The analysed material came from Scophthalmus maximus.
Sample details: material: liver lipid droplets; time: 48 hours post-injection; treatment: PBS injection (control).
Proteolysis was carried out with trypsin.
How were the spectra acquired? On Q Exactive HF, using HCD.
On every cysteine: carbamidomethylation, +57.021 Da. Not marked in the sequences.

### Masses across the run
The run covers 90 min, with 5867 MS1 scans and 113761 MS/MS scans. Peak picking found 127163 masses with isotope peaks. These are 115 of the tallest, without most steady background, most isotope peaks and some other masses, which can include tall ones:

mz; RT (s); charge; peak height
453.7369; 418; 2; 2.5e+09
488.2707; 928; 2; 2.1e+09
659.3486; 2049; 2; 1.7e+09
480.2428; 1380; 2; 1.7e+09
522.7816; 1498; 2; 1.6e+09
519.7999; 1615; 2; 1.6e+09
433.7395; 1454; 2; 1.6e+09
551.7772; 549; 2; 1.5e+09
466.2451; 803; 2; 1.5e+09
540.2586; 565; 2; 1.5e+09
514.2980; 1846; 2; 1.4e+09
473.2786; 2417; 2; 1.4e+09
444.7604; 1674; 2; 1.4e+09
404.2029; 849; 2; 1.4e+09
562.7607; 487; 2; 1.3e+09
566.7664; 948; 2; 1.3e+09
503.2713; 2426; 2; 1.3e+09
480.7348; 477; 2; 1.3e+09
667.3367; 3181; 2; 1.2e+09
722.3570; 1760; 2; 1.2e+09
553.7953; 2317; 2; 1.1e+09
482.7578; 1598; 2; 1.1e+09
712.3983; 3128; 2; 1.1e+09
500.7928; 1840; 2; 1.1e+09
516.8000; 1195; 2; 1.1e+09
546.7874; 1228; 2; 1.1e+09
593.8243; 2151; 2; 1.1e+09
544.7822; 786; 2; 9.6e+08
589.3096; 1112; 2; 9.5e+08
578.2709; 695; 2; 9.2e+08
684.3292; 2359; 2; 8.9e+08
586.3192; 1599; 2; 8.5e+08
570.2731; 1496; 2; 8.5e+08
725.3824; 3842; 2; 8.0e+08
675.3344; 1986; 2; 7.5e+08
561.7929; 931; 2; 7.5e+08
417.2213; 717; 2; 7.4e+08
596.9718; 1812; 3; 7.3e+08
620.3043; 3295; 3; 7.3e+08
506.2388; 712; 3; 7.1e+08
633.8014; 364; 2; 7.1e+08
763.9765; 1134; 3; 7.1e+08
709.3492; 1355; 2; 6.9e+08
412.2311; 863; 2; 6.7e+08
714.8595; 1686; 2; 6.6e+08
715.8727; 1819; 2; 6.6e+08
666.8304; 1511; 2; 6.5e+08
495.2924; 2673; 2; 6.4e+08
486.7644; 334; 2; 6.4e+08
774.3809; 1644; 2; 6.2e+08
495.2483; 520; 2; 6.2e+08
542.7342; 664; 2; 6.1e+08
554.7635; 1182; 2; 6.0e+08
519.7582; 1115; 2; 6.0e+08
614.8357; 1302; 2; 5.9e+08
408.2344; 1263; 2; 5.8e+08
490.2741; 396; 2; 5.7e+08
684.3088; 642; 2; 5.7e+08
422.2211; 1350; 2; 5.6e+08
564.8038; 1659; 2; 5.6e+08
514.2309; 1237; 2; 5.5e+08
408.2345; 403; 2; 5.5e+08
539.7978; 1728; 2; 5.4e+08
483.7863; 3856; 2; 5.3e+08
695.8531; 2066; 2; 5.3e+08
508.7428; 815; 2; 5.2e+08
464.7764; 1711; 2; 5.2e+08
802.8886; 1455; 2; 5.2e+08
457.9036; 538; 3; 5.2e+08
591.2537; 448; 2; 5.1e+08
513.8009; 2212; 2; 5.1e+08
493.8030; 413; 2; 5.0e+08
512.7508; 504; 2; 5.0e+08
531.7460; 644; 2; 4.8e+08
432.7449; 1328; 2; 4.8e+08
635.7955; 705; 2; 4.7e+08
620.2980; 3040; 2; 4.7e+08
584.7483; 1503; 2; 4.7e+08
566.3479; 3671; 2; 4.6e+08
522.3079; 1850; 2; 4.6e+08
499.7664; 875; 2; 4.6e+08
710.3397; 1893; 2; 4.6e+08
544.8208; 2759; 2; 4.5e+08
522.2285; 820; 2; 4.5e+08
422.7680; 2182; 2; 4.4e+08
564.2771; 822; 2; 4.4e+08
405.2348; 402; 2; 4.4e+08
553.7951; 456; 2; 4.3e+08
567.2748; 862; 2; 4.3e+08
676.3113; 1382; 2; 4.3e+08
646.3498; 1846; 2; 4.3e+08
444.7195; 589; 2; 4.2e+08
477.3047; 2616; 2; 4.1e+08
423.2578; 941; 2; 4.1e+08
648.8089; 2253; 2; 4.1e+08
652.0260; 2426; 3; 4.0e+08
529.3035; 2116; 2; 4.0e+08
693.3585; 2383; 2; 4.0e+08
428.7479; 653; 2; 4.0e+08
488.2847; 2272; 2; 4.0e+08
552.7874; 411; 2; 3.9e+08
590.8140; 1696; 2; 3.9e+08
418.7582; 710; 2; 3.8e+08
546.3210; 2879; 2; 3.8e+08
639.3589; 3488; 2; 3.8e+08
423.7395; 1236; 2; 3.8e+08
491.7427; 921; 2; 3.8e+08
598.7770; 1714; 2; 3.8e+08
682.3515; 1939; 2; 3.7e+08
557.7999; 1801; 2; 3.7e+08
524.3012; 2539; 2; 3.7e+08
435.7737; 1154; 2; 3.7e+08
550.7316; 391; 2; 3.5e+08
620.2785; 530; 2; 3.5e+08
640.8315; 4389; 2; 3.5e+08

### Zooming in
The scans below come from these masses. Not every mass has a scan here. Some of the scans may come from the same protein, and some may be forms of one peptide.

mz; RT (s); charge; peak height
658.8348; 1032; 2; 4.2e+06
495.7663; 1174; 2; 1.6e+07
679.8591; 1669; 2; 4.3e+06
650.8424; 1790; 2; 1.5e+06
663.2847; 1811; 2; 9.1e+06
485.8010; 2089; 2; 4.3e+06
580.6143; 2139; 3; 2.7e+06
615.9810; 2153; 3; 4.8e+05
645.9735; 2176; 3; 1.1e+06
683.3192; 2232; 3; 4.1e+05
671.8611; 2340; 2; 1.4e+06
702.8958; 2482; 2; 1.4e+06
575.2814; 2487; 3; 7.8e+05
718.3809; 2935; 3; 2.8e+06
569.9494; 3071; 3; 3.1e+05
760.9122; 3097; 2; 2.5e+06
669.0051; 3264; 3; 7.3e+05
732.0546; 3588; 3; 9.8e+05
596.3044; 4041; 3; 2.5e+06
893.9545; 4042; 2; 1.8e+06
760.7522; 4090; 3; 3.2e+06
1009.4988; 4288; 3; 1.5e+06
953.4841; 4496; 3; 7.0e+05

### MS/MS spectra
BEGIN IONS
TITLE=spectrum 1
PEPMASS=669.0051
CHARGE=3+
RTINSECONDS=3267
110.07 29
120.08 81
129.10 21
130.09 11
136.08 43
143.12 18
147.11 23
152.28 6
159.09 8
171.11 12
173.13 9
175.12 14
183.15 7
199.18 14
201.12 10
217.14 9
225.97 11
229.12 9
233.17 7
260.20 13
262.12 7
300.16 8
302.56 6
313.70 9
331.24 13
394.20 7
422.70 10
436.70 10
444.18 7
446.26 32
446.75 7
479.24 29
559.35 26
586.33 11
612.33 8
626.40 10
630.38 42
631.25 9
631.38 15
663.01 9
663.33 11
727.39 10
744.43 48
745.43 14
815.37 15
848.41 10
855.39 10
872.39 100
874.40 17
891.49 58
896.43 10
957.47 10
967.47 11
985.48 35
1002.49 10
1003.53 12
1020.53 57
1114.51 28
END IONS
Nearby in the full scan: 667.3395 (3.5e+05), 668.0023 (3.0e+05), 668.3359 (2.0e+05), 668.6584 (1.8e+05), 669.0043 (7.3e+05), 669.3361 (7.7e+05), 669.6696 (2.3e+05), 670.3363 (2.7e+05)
Peak assignments:
| m/z | ion |
|---|---|
| 110.07 | immonium H |
| 120.08 | immonium F |
| 129.10 | y1-H2O |
| 130.09 | y1-NH3 |
| 136.08 | immonium Y |
| 143.12 | internal GI-CO |
| 147.11 | y1 |
| 171.11 | internal GI |
| 201.12 | internal ID-CO |
| 229.12 | internal ID |
| 260.20 | y2 |
| 262.12 | internal FN |
| 300.16 | internal GIE |
| 331.24 | y3 |
| 436.70 | b8^2 |
| 446.26 | y4 |
| 559.35 | y5 |
| 630.38 | y6 |
| 663.33 | precursor-NH3^3 |
| 815.37 | b7 |
| 872.39 | b8 |
| 891.49 | y8 |
| 967.47 | b9-H2O |
| 985.48 | b9 |
| 1020.53 | y9 |
| 1114.51 | b10 |
Best hit: IQHTN[Deamidated]GYGIEFNAIDALK 0.95
From: Uncharacterized protein (F2P81_009208, A0A6A4T6D7)

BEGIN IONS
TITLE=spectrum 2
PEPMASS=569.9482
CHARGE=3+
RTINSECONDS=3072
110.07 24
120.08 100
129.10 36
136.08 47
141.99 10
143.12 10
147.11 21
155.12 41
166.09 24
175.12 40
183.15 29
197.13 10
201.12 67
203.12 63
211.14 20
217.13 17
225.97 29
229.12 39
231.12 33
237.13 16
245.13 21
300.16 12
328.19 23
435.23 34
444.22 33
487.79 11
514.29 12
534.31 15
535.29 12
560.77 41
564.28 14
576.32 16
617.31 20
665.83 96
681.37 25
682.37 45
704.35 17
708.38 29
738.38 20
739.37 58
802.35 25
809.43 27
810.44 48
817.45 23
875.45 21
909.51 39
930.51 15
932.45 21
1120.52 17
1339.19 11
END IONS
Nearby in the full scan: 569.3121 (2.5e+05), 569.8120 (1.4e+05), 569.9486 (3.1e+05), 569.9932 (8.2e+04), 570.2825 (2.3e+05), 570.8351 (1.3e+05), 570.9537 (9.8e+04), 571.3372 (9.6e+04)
Peak assignments:
| m/z | ion |
|---|---|
| 110.07 | immonium H |
| 120.08 | immonium F |
| 136.08 | immonium Y |
| 175.12 | y1 |
| 183.15 | internal PL-CO |
| 203.12 | a2 |
| 211.14 | internal PL |
| 217.13 | internal FP-CO |
| 231.12 | b2 |
| 245.13 | internal FP |
| 444.22 | y12^3 |
| 560.77 | y10^2 |
| 564.28 | precursor-NH3^3 |
| 617.31 | y11^2 |
| 665.83 | y12^2 |
| 738.38 | y6 |
| 739.37 | y13^2 |
| 932.45 | y8 |
| 1120.52 | y10 |
Best hit: VMFPLGMGHASEYIR 0.99
From: Ubiquinone biosynthesis monooxygenase COQ6, mitochondrial (COQ6, A0A8D2ZQV7)
Probable co-eluting peptide: DIVQFVPYR (2+, m/z 568.81): b2 229.12, y3 435.23, y4 534.31, y5 681.37, y6 809.43

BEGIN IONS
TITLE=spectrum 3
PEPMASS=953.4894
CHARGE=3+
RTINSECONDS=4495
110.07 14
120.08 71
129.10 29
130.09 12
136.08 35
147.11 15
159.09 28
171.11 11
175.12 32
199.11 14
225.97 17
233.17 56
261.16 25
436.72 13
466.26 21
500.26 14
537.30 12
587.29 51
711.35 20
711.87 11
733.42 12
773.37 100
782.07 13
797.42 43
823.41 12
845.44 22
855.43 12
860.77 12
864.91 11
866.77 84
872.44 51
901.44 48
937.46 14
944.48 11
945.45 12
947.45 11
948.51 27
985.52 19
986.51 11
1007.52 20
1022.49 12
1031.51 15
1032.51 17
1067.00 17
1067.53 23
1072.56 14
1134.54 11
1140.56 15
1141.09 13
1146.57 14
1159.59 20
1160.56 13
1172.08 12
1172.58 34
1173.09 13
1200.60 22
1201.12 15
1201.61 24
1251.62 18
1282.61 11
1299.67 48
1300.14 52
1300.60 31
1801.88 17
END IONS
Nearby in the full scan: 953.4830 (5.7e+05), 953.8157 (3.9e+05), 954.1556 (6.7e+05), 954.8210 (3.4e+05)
Peak assignments:
| m/z | ion |
|---|---|
| 110.07 | immonium H |
| 120.08 | immonium F |
| 159.09 | immonium W |
| 171.11 | internal PT-CO |
| 175.12 | y1 |
| 199.11 | internal PT |
| 233.17 | a2 |
| 261.16 | b2 |
| 436.72 | y7^2 |
| 466.26 | internal PTGPI |
| 500.26 | y4 |
| 587.29 | y5 |
| 773.37 | y6 |
| 866.77 | y24^3 |
| 872.44 | y7 |
| 901.44 | y16^2 |
| 944.48 | b9 |
| 985.52 | y8 |
| 1022.49 | y18-H2O^2 |
| 1031.51 | y18^2 |
| 1067.00 | y19^2 |
| 1072.56 | y9 |
| 1159.59 | y10 |
| 1172.08 | y21^2 |
| 1200.60 | y22^2 |
| 1299.67 | y24^2 |
| 1801.88 | y16 |
Best hit: FLPTGPIAM[Oxidation]LPLSDTESSLVWSTSHR 0.99
From: Ubiquinone biosynthesis monooxygenase COQ6, mitochondrial (COQ6, A0A8D2ZQV7)

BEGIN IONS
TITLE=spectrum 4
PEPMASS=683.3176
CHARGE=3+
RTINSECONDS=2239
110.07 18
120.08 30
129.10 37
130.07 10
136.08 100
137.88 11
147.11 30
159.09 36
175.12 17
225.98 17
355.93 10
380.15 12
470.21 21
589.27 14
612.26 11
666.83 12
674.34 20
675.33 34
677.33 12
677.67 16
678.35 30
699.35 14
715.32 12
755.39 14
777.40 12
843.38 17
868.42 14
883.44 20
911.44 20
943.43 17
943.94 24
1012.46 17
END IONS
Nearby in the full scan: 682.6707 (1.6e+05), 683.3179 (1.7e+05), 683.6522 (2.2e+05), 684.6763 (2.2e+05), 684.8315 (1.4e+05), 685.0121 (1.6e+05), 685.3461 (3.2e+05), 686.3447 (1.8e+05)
Peak assignments: no ion series assigned
Best hit: unidentified

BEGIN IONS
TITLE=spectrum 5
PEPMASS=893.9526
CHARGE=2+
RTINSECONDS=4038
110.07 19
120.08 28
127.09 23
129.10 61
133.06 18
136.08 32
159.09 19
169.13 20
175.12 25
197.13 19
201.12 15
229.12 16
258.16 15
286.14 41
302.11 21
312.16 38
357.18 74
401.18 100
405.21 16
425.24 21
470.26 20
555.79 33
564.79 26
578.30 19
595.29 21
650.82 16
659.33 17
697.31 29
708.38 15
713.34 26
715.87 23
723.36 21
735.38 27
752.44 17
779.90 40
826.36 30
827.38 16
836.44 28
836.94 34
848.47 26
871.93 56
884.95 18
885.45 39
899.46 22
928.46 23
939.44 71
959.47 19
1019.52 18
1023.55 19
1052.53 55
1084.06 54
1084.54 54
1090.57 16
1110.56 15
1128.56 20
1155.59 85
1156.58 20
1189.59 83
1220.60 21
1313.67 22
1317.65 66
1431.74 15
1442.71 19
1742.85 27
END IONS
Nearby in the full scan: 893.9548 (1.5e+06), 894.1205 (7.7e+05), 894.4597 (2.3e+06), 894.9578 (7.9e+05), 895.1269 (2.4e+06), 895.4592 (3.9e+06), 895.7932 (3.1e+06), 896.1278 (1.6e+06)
Peak assignments:
| m/z | ion |
|---|---|
| 110.07 | immonium H |
| 136.08 | immonium Y |
| 175.12 | y1 |
| 201.12 | a2 |
| 229.12 | b2 |
| 286.14 | b3 |
| 357.18 | b4 |
| 405.21 | y3 |
| 470.26 | b5 |
| 595.29 | y9^2 |
| 650.82 | y10-NH3^2 |
| 659.33 | y10^2 |
| 697.31 | y5 |
| 715.87 | y11^2 |
| 735.38 | b7 |
| 779.90 | y13^2 |
| 826.36 | y6 |
| 836.44 | y14^2 |
| 836.94 | y14^2+i |
| 848.47 | b8 |
| 884.95 | precursor-H2O^2 |
| 885.45 | precursor-NH3^2 |
| 939.44 | y7 |
| 1052.53 | y8 |
| 1189.59 | y9 |
| 1317.65 | y10 |
Best hit: DLGAIQHLLEYETER 0.99
From: Ubiquinone biosynthesis monooxygenase COQ6, mitochondrial (COQ6, A0A8D2ZQV7)

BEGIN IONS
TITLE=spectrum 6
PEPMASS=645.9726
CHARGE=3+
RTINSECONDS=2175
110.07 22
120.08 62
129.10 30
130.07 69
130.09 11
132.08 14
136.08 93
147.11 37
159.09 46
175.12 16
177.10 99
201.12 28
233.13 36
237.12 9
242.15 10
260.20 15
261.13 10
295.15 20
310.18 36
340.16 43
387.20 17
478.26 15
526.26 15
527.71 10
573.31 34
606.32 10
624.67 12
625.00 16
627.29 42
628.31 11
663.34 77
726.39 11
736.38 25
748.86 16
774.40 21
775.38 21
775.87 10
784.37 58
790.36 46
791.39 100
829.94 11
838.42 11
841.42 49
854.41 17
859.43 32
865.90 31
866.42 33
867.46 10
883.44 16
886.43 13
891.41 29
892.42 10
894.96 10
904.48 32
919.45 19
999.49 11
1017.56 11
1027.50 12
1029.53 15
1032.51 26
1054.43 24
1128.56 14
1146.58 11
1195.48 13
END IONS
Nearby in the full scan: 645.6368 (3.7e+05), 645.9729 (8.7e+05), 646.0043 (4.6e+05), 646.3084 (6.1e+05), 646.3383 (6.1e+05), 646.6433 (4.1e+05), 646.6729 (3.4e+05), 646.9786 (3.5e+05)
Peak assignments:
| m/z | ion |
|---|---|
| 129.10 | y1-H2O |
| 130.09 | y1-NH3 |
| 136.08 | immonium Y |
| 147.11 | y1 |
| 159.09 | immonium W |
| 201.12 | a2 |
| 310.18 | y2 |
| 526.26 | y4 |
| 627.29 | y5 |
| 726.39 | b6-H2O |
| 790.36 | y6 |
| 841.42 | b7-H2O |
| 854.41 | y13^2 |
| 859.43 | b7 |
| 891.41 | y7 |
| 1027.50 | b8-H2O |
| 1128.56 | b9-H2O |
Best hit: EVVRPYDWTYTTDYK 0.90
From: Uncharacterized protein (F2P81_009208, A0A6A4T6D7)
Probable co-eluting peptide: M[Oxidation]LETKWNLLQGQTTTR (3+, m/z 646.00): y1 175.12, b2 261.13, y4 478.26, y5 606.32, y6 663.34, y7 791.39, y8 904.48, b8 1032.51

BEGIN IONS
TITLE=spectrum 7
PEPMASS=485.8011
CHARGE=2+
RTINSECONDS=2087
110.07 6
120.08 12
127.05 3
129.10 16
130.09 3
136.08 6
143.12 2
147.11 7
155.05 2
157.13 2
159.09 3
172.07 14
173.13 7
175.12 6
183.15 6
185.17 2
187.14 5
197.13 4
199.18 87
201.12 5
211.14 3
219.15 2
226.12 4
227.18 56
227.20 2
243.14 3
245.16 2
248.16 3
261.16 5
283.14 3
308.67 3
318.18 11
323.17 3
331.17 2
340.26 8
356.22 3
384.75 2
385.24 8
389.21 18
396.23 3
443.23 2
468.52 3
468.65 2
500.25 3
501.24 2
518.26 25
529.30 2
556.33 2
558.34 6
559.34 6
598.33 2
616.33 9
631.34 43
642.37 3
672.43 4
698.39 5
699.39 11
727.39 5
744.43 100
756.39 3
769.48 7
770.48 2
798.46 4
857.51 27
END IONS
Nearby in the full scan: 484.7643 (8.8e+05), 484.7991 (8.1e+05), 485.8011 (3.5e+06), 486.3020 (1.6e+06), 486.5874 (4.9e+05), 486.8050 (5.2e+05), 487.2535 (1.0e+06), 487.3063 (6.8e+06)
Peak assignments:
| m/z | ion |
|---|---|
| 129.10 | y1-H2O |
| 130.09 | y1-NH3 |
| 147.11 | y1 |
| 172.07 | internal GN |
| 199.18 | a2 |
| 227.18 | b2 |
| 261.16 | y2 |
| 318.18 | y3 |
| 340.26 | b3 |
| 356.22 | internal LLE |
| 389.21 | y4 |
| 500.25 | y5-H2O |
| 518.26 | y5 |
| 631.34 | y6 |
| 727.39 | y7-NH3 |
| 744.43 | y7 |
| 857.51 | y8 |
Best hit: ILLLEAGNK 0.99
From: Ubiquinone biosynthesis monooxygenase COQ6, mitochondrial (COQ6, A0A8D2ZQV7)

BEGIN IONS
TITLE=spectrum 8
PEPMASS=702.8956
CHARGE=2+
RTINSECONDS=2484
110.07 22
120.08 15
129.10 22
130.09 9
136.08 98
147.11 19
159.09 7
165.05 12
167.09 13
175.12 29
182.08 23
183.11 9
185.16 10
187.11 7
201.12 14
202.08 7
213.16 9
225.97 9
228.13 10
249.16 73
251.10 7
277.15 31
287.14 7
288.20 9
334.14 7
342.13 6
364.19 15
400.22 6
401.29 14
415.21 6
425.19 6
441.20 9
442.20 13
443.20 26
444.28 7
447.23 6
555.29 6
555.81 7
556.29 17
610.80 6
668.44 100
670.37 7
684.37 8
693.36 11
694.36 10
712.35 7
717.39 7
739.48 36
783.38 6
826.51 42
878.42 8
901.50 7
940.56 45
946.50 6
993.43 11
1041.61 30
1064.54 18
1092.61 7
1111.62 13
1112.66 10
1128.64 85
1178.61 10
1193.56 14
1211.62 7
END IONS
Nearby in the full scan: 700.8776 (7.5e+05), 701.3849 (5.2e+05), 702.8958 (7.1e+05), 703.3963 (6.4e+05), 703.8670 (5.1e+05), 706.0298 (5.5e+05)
Peak assignments:
| m/z | ion |
|---|---|
| 136.08 | immonium Y |
| 175.12 | y1 |
| 185.16 | internal VL-CO |
| 202.08 | internal NS |
| 213.16 | internal VL |
| 249.16 | a2 |
| 251.10 | internal YS |
| 277.15 | b2 |
| 288.20 | y2 |
| 364.19 | b3 |
| 401.29 | y3 |
| 447.23 | b4-H2O |
| 555.81 | y11-H2O^2 |
| 668.44 | y6 |
| 739.48 | y7 |
| 826.51 | y8 |
| 940.56 | y9 |
| 1041.61 | y10 |
| 1111.62 | y11-NH3 |
| 1128.64 | y11 |
Best hit: LYSTNSAPAVLLR 0.99
From: Ubiquinone biosynthesis monooxygenase COQ6, mitochondrial (COQ6, A0A8D2ZQV7)

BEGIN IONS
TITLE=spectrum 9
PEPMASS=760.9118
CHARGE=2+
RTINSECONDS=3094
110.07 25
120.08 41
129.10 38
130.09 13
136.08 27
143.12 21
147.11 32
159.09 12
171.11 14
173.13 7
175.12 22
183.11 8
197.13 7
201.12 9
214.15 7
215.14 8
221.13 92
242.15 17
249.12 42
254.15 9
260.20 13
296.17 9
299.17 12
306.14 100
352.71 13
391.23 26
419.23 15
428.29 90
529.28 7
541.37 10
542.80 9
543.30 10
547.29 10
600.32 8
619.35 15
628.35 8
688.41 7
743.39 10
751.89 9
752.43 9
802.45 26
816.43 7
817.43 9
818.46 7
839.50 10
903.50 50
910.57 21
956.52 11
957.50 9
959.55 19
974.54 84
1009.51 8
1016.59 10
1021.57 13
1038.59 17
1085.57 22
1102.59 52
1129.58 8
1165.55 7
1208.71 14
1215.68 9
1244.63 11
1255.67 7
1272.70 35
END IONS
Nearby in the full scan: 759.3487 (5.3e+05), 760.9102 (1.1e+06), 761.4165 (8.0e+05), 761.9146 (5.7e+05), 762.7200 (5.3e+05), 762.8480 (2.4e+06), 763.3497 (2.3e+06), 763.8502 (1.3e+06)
Peak assignments:
| m/z | ion |
|---|---|
| 120.08 | immonium F |
| 129.10 | y1-H2O |
| 130.09 | y1-NH3 |
| 143.12 | internal GL-CO |
| 147.11 | y1 |
| 171.11 | internal GL |
| 214.15 | internal LQ-CO |
| 221.13 | a2 |
| 242.15 | internal LQ |
| 249.12 | b2 |
| 260.20 | y2 |
| 299.17 | internal GLQ |
| 306.14 | b3 |
| 391.23 | a4 |
| 419.23 | b4 |
| 428.29 | y4 |
| 529.28 | b5-H2O |
| 541.37 | y5 |
| 542.80 | y10-H2O^2 |
| 543.30 | y10-NH3^2 |
| 547.29 | b5 |
| 600.32 | b6-H2O |
| 628.35 | y12-NH3^2 |
| 688.41 | y6 |
| 802.45 | y7 |
| 839.50 | y8-CH4SO |
| 903.50 | y8 |
| 956.52 | y9-H2O |
| 957.50 | y9-NH3 |
| 974.54 | y9 |
| 1038.59 | y10-CH4SO |
| 1085.57 | y10-NH3 |
| 1102.59 | y10 |
| 1215.68 | y11 |
| 1255.67 | y12-NH3 |
| 1272.70 | y12 |
Best hit: TFGLQATNM[Oxidation]LPALK 0.99
From: Ubiquinone biosynthesis monooxygenase COQ6, mitochondrial (COQ6, A0A8D2ZQV7)

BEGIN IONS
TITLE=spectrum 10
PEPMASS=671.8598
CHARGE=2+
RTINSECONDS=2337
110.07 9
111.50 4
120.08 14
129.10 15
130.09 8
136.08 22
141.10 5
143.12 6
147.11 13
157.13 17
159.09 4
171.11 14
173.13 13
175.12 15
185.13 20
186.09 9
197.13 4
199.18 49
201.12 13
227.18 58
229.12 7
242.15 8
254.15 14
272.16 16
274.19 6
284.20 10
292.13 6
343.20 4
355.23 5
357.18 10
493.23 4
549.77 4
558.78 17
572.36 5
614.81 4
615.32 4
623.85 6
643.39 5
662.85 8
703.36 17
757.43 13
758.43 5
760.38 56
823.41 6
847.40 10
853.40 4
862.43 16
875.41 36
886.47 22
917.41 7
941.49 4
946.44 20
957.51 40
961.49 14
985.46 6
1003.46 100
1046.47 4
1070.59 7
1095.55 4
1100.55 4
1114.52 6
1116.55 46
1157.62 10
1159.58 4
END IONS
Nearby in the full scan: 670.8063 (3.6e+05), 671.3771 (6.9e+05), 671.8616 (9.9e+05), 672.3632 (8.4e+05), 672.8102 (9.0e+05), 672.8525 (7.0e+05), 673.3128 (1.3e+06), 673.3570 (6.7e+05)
Peak assignments:
| m/z | ion |
|---|---|
| 143.12 | internal IG-CO |
| 171.11 | internal IG |
| 175.12 | y1 |
| 199.18 | a2 |
| 227.18 | b2 |
| 242.15 | internal IGA |
| 274.19 | y2 |
| 284.20 | internal LIG |
| 355.23 | internal LIGA |
| 357.18 | internal IGAD |
| 493.23 | y10-H2O^2 |
| 549.77 | y11-H2O^2 |
| 558.78 | y11^2 |
| 615.32 | y12^2 |
| 703.36 | y6 |
| 760.38 | y7 |
| 875.41 | y8 |
| 946.44 | y9 |
| 985.46 | y10-H2O |
| 1003.46 | y10 |
| 1116.55 | y11 |
Best hit: LLIGADGPNSMVR 0.99
From: Ubiquinone biosynthesis monooxygenase COQ6, mitochondrial (COQ6, A0A8D2ZQV7)

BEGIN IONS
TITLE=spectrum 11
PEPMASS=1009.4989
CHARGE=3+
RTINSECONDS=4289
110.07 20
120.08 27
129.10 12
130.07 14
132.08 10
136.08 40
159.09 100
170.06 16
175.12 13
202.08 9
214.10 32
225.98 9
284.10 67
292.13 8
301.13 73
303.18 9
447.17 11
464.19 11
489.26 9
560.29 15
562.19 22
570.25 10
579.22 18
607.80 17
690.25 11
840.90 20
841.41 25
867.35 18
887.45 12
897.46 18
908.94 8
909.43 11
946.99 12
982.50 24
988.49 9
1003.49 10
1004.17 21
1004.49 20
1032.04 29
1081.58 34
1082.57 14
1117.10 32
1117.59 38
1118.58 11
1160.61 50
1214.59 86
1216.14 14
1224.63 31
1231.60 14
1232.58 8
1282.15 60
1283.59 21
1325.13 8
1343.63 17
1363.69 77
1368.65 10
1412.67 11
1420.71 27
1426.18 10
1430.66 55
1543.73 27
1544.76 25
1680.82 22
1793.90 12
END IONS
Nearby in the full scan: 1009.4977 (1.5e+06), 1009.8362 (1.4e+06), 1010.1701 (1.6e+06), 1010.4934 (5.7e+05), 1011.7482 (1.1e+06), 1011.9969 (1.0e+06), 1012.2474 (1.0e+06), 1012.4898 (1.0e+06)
Peak assignments:
| m/z | ion |
|---|---|
| 110.07 | immonium H |
| 136.08 | immonium Y |
| 159.09 | immonium W |
| 175.12 | y1 |
| 284.10 | b2-NH3 |
| 301.13 | b2 |
| 303.18 | y2 |
| 447.17 | b3-NH3 |
| 464.19 | b3 |
| 489.26 | y3 |
| 560.29 | y4 |
| 562.19 | b4-NH3 |
| 579.22 | b4 |
| 607.80 | y10^2 |
| 690.25 | b5-NH3 |
| 840.90 | y14^2 |
| 841.41 | y14^2+i |
| 887.45 | y7 |
| 897.46 | y15^2 |
| 946.99 | y16^2 |
| 982.50 | y17^2 |
| 1003.49 | precursor-H2O^3 |
| 1032.04 | y18^2 |
| 1081.58 | y19^2 |
| 1117.10 | y20^2 |
| 1160.61 | y21^2 |
| 1214.59 | y10 |
| 1216.14 | y22-NH3^2 |
| 1224.63 | y22^2 |
| 1282.15 | y23^2 |
| 1343.63 | y11 |
| 1363.69 | y24^2 |
| 1412.67 | y12-H2O |
| 1420.71 | y25^2 |
| 1430.66 | y12 |
| 1543.73 | y13 |
| 1680.82 | y14 |
| 1793.90 | y15 |
Best hit: WNYDQSAVVAVLHLSEPTENNVAWQR 0.99
From: Ubiquinone biosynthesis monooxygenase COQ6, mitochondrial (COQ6, A0A8D2ZQV7)

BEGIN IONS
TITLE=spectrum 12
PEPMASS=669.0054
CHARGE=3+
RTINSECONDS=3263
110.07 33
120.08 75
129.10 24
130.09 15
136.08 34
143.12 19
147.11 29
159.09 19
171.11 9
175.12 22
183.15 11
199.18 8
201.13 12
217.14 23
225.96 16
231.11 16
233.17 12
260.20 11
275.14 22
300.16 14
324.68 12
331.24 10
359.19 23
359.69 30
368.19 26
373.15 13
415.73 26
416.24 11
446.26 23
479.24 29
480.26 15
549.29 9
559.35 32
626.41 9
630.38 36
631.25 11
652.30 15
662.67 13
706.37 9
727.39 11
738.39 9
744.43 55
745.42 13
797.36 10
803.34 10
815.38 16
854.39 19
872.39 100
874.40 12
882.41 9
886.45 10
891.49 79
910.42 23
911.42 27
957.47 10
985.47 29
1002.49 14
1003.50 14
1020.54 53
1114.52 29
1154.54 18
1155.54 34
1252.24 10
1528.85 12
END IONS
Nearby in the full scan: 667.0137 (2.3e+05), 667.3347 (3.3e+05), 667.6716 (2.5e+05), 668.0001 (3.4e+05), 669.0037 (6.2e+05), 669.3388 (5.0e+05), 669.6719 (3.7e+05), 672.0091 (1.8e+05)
Same precursor as scan 1 and at about the same time. Recurring here: scan 1's y1, y2, y3, y4, y5, y6, y8 and y9.
Peak assignments:
| m/z | ion |
|---|---|
| 110.07 | immonium H |
| 120.08 | immonium F |
| 129.10 | y1-H2O |
| 130.09 | y1-NH3 |
| 136.08 | immonium Y |
| 143.12 | internal GI-CO |
| 147.11 | y1 |
| 171.11 | internal GI |
| 260.20 | y2 |
| 300.16 | internal GIE |
| 331.24 | y3 |
| 446.26 | y4 |
| 480.26 | b4 |
| 559.35 | y5 |
| 630.38 | y6 |
| 652.30 | b6 |
| 727.39 | y7-NH3 |
| 744.43 | y7 |
| 797.36 | b7-H2O |
| 815.38 | b7 |
| 854.39 | b8-H2O |
| 872.39 | b8 |
| 891.49 | y8 |
| 985.47 | b9 |
| 1003.50 | y9-NH3 |
| 1020.54 | y9 |
| 1114.52 | b10 |
Best hit: IQHTN[Deamidated]GYGIEFNAIDALK 0.95
From: Uncharacterized protein (F2P81_009208, A0A6A4T6D7)

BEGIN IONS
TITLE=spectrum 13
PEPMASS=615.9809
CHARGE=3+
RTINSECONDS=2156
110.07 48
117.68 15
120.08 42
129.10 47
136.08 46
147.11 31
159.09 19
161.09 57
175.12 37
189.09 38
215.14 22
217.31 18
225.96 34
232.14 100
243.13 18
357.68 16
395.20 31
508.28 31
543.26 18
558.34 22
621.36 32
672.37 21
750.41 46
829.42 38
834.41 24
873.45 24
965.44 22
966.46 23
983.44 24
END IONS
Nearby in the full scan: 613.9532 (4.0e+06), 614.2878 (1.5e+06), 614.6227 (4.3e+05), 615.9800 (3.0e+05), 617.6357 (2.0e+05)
Peak assignments:
| m/z | ion |
|---|---|
| 110.07 | immonium H |
| 129.10 | y1-H2O |
| 147.11 | y1 |
| 161.09 | a2 |
| 189.09 | b2 |
| 215.14 | internal LE-CO |
| 243.13 | internal LE |
| 395.20 | y3 |
| 508.28 | y4 |
| 621.36 | y5 |
| 750.41 | y6 |
| 829.42 | y14^2 |
| 965.44 | b9-H2O |
| 983.44 | b9 |
Best hit: TSLEEHQSALELIM[Oxidation]TK 0.90
From: FGFR1 oncogene partner 2-like (fgfr1op2, A0A2U9B1X3)

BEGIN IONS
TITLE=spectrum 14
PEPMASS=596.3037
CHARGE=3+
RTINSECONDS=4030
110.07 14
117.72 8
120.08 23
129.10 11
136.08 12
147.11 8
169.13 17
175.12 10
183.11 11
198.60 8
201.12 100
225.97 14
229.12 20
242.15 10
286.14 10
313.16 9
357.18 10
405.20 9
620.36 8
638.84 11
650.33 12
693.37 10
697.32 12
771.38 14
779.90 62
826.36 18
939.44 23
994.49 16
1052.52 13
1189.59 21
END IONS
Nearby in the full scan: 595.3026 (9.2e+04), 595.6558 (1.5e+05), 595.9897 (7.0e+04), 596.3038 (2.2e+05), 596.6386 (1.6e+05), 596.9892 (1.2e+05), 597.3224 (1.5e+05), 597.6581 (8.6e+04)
Same neutral mass as scan 5, at another charge and at about the same time. Shared peaks include that scan's y1, y3, y5, y6, y7, y8, y9 and y13^2.
Peak assignments:
| m/z | ion |
|---|---|
| 110.07 | immonium H |
| 136.08 | immonium Y |
| 175.12 | y1 |
| 201.12 | a2 |
| 229.12 | b2 |
| 286.14 | b3 |
| 357.18 | b4 |
| 405.20 | y3 |
| 650.33 | y10-H2O^2 |
| 697.32 | y5 |
| 771.38 | y13-NH3^2 |
| 779.90 | y13^2 |
| 826.36 | y6 |
| 939.44 | y7 |
| 1052.52 | y8 |
| 1189.59 | y9 |
Best hit: DLGAIQHLLEYETER 0.99
From: Ubiquinone biosynthesis monooxygenase COQ6, mitochondrial (COQ6, A0A8D2ZQV7)

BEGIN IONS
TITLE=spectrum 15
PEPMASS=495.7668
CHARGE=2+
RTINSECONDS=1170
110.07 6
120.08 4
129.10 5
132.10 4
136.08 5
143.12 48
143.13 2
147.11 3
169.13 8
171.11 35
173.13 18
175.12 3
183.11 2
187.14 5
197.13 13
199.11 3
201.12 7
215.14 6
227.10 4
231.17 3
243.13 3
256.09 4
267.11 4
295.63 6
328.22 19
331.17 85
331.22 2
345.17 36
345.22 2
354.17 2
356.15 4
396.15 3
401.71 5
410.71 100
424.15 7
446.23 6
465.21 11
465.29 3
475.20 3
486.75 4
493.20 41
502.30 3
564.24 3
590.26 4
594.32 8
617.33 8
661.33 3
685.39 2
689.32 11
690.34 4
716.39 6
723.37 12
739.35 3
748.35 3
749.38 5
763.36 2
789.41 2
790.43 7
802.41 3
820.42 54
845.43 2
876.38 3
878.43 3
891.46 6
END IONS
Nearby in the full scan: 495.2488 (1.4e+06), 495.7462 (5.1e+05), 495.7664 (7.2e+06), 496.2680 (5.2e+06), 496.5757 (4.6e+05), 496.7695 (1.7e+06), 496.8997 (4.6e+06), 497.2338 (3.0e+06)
Peak assignments: no ion series assigned
Best hit: unidentified

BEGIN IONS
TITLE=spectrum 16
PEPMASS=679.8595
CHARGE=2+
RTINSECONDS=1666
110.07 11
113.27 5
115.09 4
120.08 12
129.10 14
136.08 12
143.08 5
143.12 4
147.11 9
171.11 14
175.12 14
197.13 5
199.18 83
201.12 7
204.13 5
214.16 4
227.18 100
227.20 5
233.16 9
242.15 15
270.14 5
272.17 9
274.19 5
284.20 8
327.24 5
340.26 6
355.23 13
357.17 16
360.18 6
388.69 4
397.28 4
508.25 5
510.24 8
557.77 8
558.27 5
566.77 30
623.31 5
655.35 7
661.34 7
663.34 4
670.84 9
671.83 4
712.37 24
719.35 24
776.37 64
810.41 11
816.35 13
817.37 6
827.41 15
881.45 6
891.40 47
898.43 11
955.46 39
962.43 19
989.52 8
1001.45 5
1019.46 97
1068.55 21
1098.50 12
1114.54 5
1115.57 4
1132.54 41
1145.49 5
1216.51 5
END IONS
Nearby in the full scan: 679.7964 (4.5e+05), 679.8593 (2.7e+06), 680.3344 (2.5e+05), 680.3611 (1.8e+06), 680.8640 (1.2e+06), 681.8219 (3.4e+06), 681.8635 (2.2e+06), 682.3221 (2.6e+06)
Relative to scan 10, the neutral mass is about 16.00 Da heavier. Shared peaks include that scan's b2, y1 and y2. Moved by the same mass: that scan's y6 to 719.35, y7 to 776.37, y8 to 891.40, y9 to 962.43, y10 to 1019.46.
Peak assignments:
| m/z | ion |
|---|---|
| 143.12 | internal IG-CO |
| 171.11 | internal IG |
| 175.12 | y1 |
| 199.18 | a2 |
| 227.18 | b2 |
| 242.15 | internal IGA |
| 274.19 | y2 |
| 284.20 | internal LIG |
| 340.26 | b3 |
| 355.23 | internal LIGA |
| 357.17 | internal IGAD |
| 360.18 | y6^2 |
| 388.69 | y7^2 |
| 397.28 | b4 |
| 508.25 | y4 |
| 510.24 | y10^2 |
| 557.77 | y11-H2O^2 |
| 558.27 | y11-NH3^2 |
| 566.77 | y11^2 |
| 623.31 | y12^2 |
| 655.35 | y6-CH4SO |
| 712.37 | y7-CH4SO |
| 719.35 | y6 |
| 776.37 | y7 |
| 891.40 | y8 |
| 898.43 | y9-CH4SO |
| 955.46 | y10-CH4SO |
| 962.43 | y9 |
| 1001.45 | y10-H2O |
| 1019.46 | y10 |
| 1068.55 | y11-CH4SO |
| 1114.54 | y11-H2O |
| 1132.54 | y11 |
Best hit: LLIGADGPNSM[Oxidation]VR 0.99
From: Ubiquinone biosynthesis monooxygenase COQ6, mitochondrial (COQ6, A0A8D2ZQV7)

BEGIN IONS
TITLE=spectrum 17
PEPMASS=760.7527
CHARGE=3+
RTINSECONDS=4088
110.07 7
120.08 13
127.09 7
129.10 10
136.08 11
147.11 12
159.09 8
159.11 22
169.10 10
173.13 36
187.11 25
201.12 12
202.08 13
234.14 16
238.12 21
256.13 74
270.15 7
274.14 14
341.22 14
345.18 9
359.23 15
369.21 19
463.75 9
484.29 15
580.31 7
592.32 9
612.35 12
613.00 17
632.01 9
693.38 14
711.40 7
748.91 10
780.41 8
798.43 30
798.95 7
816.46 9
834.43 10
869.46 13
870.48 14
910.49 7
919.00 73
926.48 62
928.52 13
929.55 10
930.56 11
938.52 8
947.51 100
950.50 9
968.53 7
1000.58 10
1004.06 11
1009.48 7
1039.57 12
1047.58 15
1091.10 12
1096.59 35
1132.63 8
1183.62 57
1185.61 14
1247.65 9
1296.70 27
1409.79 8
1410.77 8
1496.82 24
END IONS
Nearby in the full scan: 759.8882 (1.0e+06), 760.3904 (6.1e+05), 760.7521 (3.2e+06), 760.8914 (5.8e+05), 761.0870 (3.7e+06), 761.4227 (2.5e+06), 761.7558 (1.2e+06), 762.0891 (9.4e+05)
Peak assignments:
| m/z | ion |
|---|---|
| 110.07 | immonium H |
| 129.10 | y1-H2O |
| 147.11 | y1 |
| 159.09 | immonium W |
| 159.11 | a2 |
| 169.10 | b2-H2O |
| 173.13 | internal SI-CO |
| 187.11 | b2 |
| 201.12 | internal SI |
| 234.14 | y2 |
| 256.13 | b3-H2O |
| 274.14 | b3 |
| 345.18 | internal SSIG |
| 369.21 | b4-H2O |
| 463.75 | y8^2 |
| 484.29 | y4 |
| 580.31 | b7-H2O |
| 592.32 | y11^2 |
| 612.35 | y5 |
| 748.91 | y14^2 |
| 780.41 | y6-H2O |
| 798.43 | y6 |
| 869.46 | y7 |
| 870.48 | y17^2 |
| 910.49 | y18-NH3^2 |
| 919.00 | y18^2 |
| 926.48 | y8 |
| 947.51 | y19^2 |
| 1004.06 | y20^2 |
| 1039.57 | y9 |
| 1091.10 | y22^2 |
| 1096.59 | y10 |
| 1183.62 | y11 |
| 1296.70 | y12 |
| 1409.79 | y13 |
| 1496.82 | y14 |
Best hit: VSSIGPGSVSLLSGIGAWQHISK 0.99
From: Ubiquinone biosynthesis monooxygenase COQ6, mitochondrial (COQ6, A0A8D2ZQV7)

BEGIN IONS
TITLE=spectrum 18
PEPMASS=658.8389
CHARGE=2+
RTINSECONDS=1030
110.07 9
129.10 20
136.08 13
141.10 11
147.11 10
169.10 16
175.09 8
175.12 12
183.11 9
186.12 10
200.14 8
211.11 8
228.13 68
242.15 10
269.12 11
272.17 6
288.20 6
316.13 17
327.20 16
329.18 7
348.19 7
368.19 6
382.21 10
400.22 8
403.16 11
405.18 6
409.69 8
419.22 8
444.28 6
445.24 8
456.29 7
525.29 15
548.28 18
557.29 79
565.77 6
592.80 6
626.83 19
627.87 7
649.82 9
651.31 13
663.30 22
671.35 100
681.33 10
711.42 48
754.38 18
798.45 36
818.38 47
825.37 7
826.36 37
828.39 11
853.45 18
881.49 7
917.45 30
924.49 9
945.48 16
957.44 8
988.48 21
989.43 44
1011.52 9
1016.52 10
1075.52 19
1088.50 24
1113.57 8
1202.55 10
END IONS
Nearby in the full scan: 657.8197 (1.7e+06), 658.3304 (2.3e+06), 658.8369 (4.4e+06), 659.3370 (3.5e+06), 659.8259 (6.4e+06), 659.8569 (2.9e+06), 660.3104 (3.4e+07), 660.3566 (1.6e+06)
Peak assignments:
| m/z | ion |
|---|---|
| 175.12 | y1 |
| 242.15 | b3 |
| 272.17 | y2 |
| 329.18 | b4 |
| 382.21 | b5-H2O |
| 400.22 | b5 |
| 403.16 | internal M[Oxidation]PSA |
| 405.18 | internal SAVM[Oxidation] |
| 409.69 | y8^2 |
| 626.83 | precursor-CH4SO^2 |
| 649.82 | precursor-H2O^2 |
| 671.35 | y7 |
| 754.38 | y8-CH4SO |
| 818.38 | y8 |
| 853.45 | y9-CH4SO |
| 917.45 | y9 |
| 924.49 | y10-CH4SO |
| 988.48 | y10 |
| 1011.52 | y11-CH4SO |
| 1075.52 | y11 |
Best hit: GALSAVM[Oxidation]PSAGSPR 0.90
From: Ubiquinone biosynthesis monooxygenase COQ6, mitochondrial (COQ6, A0A8D2ZQV7)
Probable co-eluting peptide: INVYYNEASGGK (2+, m/z 657.82): y1 147.11, b2 228.13, b3 327.20, y4 348.19, y5 419.22, y8 825.37

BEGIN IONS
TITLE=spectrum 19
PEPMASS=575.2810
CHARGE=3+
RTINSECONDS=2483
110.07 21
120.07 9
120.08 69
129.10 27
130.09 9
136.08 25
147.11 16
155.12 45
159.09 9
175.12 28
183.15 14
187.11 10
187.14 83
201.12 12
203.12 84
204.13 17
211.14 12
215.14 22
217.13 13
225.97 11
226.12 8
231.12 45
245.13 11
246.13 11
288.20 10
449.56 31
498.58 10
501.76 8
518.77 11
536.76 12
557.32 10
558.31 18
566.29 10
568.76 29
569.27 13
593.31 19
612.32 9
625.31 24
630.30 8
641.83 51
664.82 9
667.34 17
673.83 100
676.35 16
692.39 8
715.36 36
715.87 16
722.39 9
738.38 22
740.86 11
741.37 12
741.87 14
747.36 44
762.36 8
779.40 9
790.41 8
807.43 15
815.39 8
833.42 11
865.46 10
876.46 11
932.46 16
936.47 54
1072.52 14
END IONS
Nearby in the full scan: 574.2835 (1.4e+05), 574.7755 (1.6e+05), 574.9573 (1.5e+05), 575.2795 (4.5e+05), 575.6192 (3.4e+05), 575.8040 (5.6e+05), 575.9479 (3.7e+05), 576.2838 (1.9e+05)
Relative to scan 2, this peptide measures about 16.00 Da heavier. Recurring here: that scan's b2, y1, y6 and y8. Shifted by that mass, divided by the ion's charge: scan 2's y10^2 to 568.76, y11^2 to 625.31, y12^2 to 673.83, y12^3 to 449.56, y13^2 to 747.36.
Peak assignments:
| m/z | ion |
|---|---|
| 110.07 | immonium H |
| 120.08 | immonium F |
| 136.08 | immonium Y |
| 175.12 | y1 |
| 203.12 | a2 |
| 231.12 | b2 |
| 288.20 | y2 |
| 449.56 | y12^3 |
| 498.58 | y13^3 |
| 536.76 | y10-CH4SO^2 |
| 568.76 | y10^2 |
| 593.31 | y11-CH4SO^2 |
| 625.31 | y11^2 |
| 641.83 | y12-CH4SO^2 |
| 664.82 | y12-H2O^2 |
| 667.34 | y5 |
| 673.83 | y12^2 |
| 715.36 | y13-CH4SO^2 |
| 738.38 | y6 |
| 747.36 | y13^2 |
| 932.46 | y8 |
| 1072.52 | y10-CH4SO |
Best hit: VMFPLGM[Oxidation]GHASEYIR 0.99
From: Ubiquinone biosynthesis monooxygenase COQ6, mitochondrial (COQ6, A0A8D2ZQV7)

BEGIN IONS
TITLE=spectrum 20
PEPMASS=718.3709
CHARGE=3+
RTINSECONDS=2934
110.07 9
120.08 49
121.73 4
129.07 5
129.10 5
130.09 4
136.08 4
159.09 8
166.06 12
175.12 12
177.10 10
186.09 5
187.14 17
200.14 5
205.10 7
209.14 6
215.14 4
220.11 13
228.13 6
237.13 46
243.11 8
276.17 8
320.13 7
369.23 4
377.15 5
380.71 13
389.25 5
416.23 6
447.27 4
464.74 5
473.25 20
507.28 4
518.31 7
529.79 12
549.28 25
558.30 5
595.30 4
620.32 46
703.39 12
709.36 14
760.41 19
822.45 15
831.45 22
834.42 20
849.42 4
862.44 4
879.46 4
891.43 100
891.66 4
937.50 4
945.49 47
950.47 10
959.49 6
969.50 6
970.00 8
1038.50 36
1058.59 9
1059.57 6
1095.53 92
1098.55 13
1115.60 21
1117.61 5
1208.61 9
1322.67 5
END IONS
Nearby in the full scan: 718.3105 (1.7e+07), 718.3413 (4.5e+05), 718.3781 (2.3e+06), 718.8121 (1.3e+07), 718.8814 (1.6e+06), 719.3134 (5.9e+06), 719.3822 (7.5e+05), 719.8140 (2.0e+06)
Peak assignments:
| m/z | ion |
|---|---|
| 110.07 | immonium H |
| 120.08 | immonium F |
| 129.07 | internal AG |
| 175.12 | y1 |
| 177.10 | internal GF-CO |
| 186.09 | internal GQ |
| 187.14 | internal LT-CO |
| 200.14 | internal NL-CO |
| 205.10 | internal GF |
| 209.14 | a2 |
| 215.14 | internal LT |
| 228.13 | internal NL |
| 237.13 | b2 |
| 243.11 | internal GQG |
| 276.17 | y2 |
| 320.13 | internal FGD |
| 377.15 | internal GFGD |
| 380.71 | b8^2 |
| 389.25 | y3 |
| 416.23 | b9^2 |
| 447.27 | b4 |
| 464.74 | b10-NH3^2 |
| 473.25 | b10^2 |
| 518.31 | b5 |
| 529.79 | b11^2 |
| 549.28 | y4 |
| 558.30 | b12^2 |
| 620.32 | y5 |
| 703.39 | b7 |
| 760.41 | b8 |
| 831.45 | b9 |
| 834.42 | y7 |
| 891.43 | y8 |
| 945.49 | b10 |
| 950.47 | y19-NH3^2 |
| 1038.50 | y9 |
| 1058.59 | b11 |
| 1095.53 | y10 |
| 1098.55 | b12-NH3 |
| 1115.60 | b12 |
| 1208.61 | y11 |
| 1322.67 | y12 |
Best hit: VHPLAGQGANLGFGDVACLTR 0.99
From: Ubiquinone biosynthesis monooxygenase COQ6, mitochondrial (COQ6, A0A8D2ZQV7)

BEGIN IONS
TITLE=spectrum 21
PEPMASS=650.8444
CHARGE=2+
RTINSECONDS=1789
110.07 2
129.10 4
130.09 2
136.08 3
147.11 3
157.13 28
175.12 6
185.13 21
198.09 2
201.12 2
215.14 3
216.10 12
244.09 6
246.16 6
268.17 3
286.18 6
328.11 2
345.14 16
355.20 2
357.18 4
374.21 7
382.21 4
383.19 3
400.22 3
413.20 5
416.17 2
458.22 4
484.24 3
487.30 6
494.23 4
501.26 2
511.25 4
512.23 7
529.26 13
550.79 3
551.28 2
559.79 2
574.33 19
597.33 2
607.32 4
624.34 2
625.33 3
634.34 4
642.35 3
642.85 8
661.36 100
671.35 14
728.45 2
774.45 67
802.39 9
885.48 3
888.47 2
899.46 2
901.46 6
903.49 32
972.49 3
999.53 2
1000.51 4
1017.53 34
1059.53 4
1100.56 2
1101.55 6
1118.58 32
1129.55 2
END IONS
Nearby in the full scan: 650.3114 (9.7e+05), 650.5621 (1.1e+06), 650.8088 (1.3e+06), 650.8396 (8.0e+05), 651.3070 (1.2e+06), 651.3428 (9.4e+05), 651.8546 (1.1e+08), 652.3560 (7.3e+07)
Relative to scan 18, the neutral mass is about 15.99 Da lighter. The peaks in common include that scan's b5, y1 and y7. Shifted by that mass: that scan's y8 to 802.39, y9 to 901.46, y10 to 972.49, y11 to 1059.53.
Peak assignments:
| m/z | ion |
|---|---|
| 175.12 | y1 |
| 382.21 | b5-H2O |
| 400.22 | b5 |
| 671.35 | y7 |
| 802.39 | y8 |
| 901.46 | y9 |
| 972.49 | y10 |
| 1059.53 | y11 |
Best hit: GALSAVMPSAGSPR 0.90
From: Ubiquinone biosynthesis monooxygenase COQ6, mitochondrial (COQ6, A0A8D2ZQV7)

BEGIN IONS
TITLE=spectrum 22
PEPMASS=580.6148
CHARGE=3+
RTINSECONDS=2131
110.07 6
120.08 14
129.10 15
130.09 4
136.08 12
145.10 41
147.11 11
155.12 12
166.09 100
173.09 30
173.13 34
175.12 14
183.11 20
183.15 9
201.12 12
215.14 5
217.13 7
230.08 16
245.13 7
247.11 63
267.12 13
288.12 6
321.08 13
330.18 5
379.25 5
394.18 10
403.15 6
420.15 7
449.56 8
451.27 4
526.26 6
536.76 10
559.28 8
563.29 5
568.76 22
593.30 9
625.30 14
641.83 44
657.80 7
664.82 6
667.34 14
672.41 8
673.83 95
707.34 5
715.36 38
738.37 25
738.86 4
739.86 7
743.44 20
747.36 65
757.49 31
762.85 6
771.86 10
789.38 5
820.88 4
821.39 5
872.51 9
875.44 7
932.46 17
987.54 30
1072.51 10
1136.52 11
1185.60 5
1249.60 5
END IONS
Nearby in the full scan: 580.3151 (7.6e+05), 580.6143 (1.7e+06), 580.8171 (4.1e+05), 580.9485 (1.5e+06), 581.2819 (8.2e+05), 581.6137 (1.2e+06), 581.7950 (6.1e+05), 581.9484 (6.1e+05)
Against scan 19, this peptide measures about 16.00 Da heavier. Shared peaks include that scan's y5, y6, y8, y10^2, y11^2, y12^2, y12^3 and y13^2. Moved by the same mass: that scan's b2 to 247.11.
Peak assignments:
| m/z | ion |
|---|---|
| 110.07 | immonium H |
| 120.08 | immonium F |
| 136.08 | immonium Y |
| 175.12 | y1 |
| 183.11 | b2-CH4SO |
| 247.11 | b2 |
| 288.12 | internal ASE |
| 330.18 | b3-CH4SO |
| 394.18 | b3 |
| 449.56 | y12^3 |
| 451.27 | y3 |
| 536.76 | y10-CH4SO^2 |
| 559.28 | precursor-CH4SO^3 |
| 563.29 | y4-NH3 |
| 568.76 | y10^2 |
| 593.30 | y11-CH4SO^2 |
| 625.30 | y11^2 |
| 641.83 | y12-CH4SO^2 |
| 664.82 | y12-H2O^2 |
| 667.34 | y5 |
| 673.83 | y12^2 |
| 715.36 | y13-CH4SO^2 |
| 738.37 | y6 |
| 747.36 | y13^2 |
| 820.88 | y14^2 |
| 821.39 | y14^2+i |
| 875.44 | y7 |
| 932.46 | y8 |
| 1072.51 | y10-CH4SO |
| 1136.52 | y10 |
| 1185.60 | y11-CH4SO |
| 1249.60 | y11 |
Best hit: VM[Oxidation]FPLGM[Oxidation]GHASEYIR 0.99
From: Ubiquinone biosynthesis monooxygenase COQ6, mitochondrial (COQ6, A0A8D2ZQV7)

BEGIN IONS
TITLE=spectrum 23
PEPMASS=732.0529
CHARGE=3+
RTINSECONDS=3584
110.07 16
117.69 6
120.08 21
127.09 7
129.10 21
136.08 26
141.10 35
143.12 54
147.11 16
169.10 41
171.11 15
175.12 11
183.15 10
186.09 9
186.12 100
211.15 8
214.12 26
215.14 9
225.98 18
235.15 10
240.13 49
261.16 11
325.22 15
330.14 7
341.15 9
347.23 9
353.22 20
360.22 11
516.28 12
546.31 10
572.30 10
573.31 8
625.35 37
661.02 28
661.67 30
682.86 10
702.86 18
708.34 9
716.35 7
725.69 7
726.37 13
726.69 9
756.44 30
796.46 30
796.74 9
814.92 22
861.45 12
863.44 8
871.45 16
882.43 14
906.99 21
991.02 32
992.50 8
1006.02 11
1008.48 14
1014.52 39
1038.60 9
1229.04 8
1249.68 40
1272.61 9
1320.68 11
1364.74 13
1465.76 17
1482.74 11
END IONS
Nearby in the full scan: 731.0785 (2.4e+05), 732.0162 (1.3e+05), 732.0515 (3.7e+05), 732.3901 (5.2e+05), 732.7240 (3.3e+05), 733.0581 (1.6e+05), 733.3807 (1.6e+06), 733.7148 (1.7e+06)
Peak assignments:
| m/z | ion |
|---|---|
| 110.07 | immonium H |
| 129.10 | y1-H2O |
| 136.08 | immonium Y |
| 147.11 | y1 |
| 186.12 | a2 |
| 214.12 | b2 |
| 240.13 | internal PAA |
| 341.15 | internal PNE |
| 347.23 | y3 |
| 353.22 | internal PAAL |
| 516.28 | internal PAALY |
| 625.35 | y11^2 |
| 661.02 | y18^3 |
| 682.86 | y12^2 |
| 726.37 | precursor-NH3^3 |
| 796.46 | y7 |
| 814.92 | y14^2 |
| 871.45 | y15^2 |
| 906.99 | y16^2 |
| 991.02 | y18^2 |
| 1038.60 | y9 |
| 1249.68 | y11 |
| 1364.74 | y12 |
| 1465.76 | y13 |
Best hit: NVPAALYTDPNEIAQHLSLK 0.99
From: Uncharacterized protein (F2P81_009208, A0A6A4T6D7)

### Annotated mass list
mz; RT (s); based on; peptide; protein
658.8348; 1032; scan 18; GALSAVM[Oxidation]PSAGSPR; COQ6
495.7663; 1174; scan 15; not assigned; -
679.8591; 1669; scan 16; LLIGADGPNSM[Oxidation]VR; COQ6
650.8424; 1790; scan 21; GALSAVMPSAGSPR; COQ6
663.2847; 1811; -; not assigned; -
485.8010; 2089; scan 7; ILLLEAGNK; COQ6
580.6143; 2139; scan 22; VM[Oxidation]FPLGM[Oxidation]GHASEYIR; COQ6
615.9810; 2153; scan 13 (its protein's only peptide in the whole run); TSLEEHQSALELIM[Oxidation]TK; fgfr1op2 (rests on one peptide)
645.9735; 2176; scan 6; EVVRPYDWTYTTDYK; Uncharacterized protein (A0A6A4T6D7)
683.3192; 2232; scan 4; not assigned; -
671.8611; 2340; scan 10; LLIGADGPNSMVR; COQ6
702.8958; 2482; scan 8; LYSTNSAPAVLLR; COQ6
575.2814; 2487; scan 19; VMFPLGM[Oxidation]GHASEYIR; COQ6
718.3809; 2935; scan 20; VHPLAGQGANLGFGDVACLTR; COQ6
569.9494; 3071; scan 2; VMFPLGMGHASEYIR; COQ6
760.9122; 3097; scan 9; TFGLQATNM[Oxidation]LPALK; COQ6
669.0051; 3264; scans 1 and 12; IQHTN[Deamidated]GYGIEFNAIDALK; Uncharacterized protein (A0A6A4T6D7)
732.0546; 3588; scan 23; NVPAALYTDPNEIAQHLSLK; Uncharacterized protein (A0A6A4T6D7)
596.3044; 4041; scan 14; DLGAIQHLLEYETER; COQ6
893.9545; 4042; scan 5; DLGAIQHLLEYETER; COQ6
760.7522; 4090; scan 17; VSSIGPGSVSLLSGIGAWQHISK; COQ6
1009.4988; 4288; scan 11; WNYDQSAVVAVLHLSEPTENNVAWQR; COQ6
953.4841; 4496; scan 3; FLPTGPIAM[Oxidation]LPLSDTESSLVWSTSHR; COQ6

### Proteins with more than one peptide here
- Scans 1, 6, 12 and 23: 3 peptides of Uncharacterized protein (F2P81_009208, A0A6A4T6D7). These scans cover residues 1177-1194, 1223-1237 and 1346-1365 of its 1469 residues.
- Scans 2, 3, 5, 7, 8, 9, 10, 11, 14, 16, 17, 18, 19, 20, 21 and 22: 11 peptides of Ubiquinone biosynthesis monooxygenase COQ6, mitochondrial (COQ6, A0A8D2ZQV7). These scans cover residues 78-86, 100-122, 217-229, 239-290, 330-343, 358-372, 385-405, 416-430 and 447-473 of its 496 residues.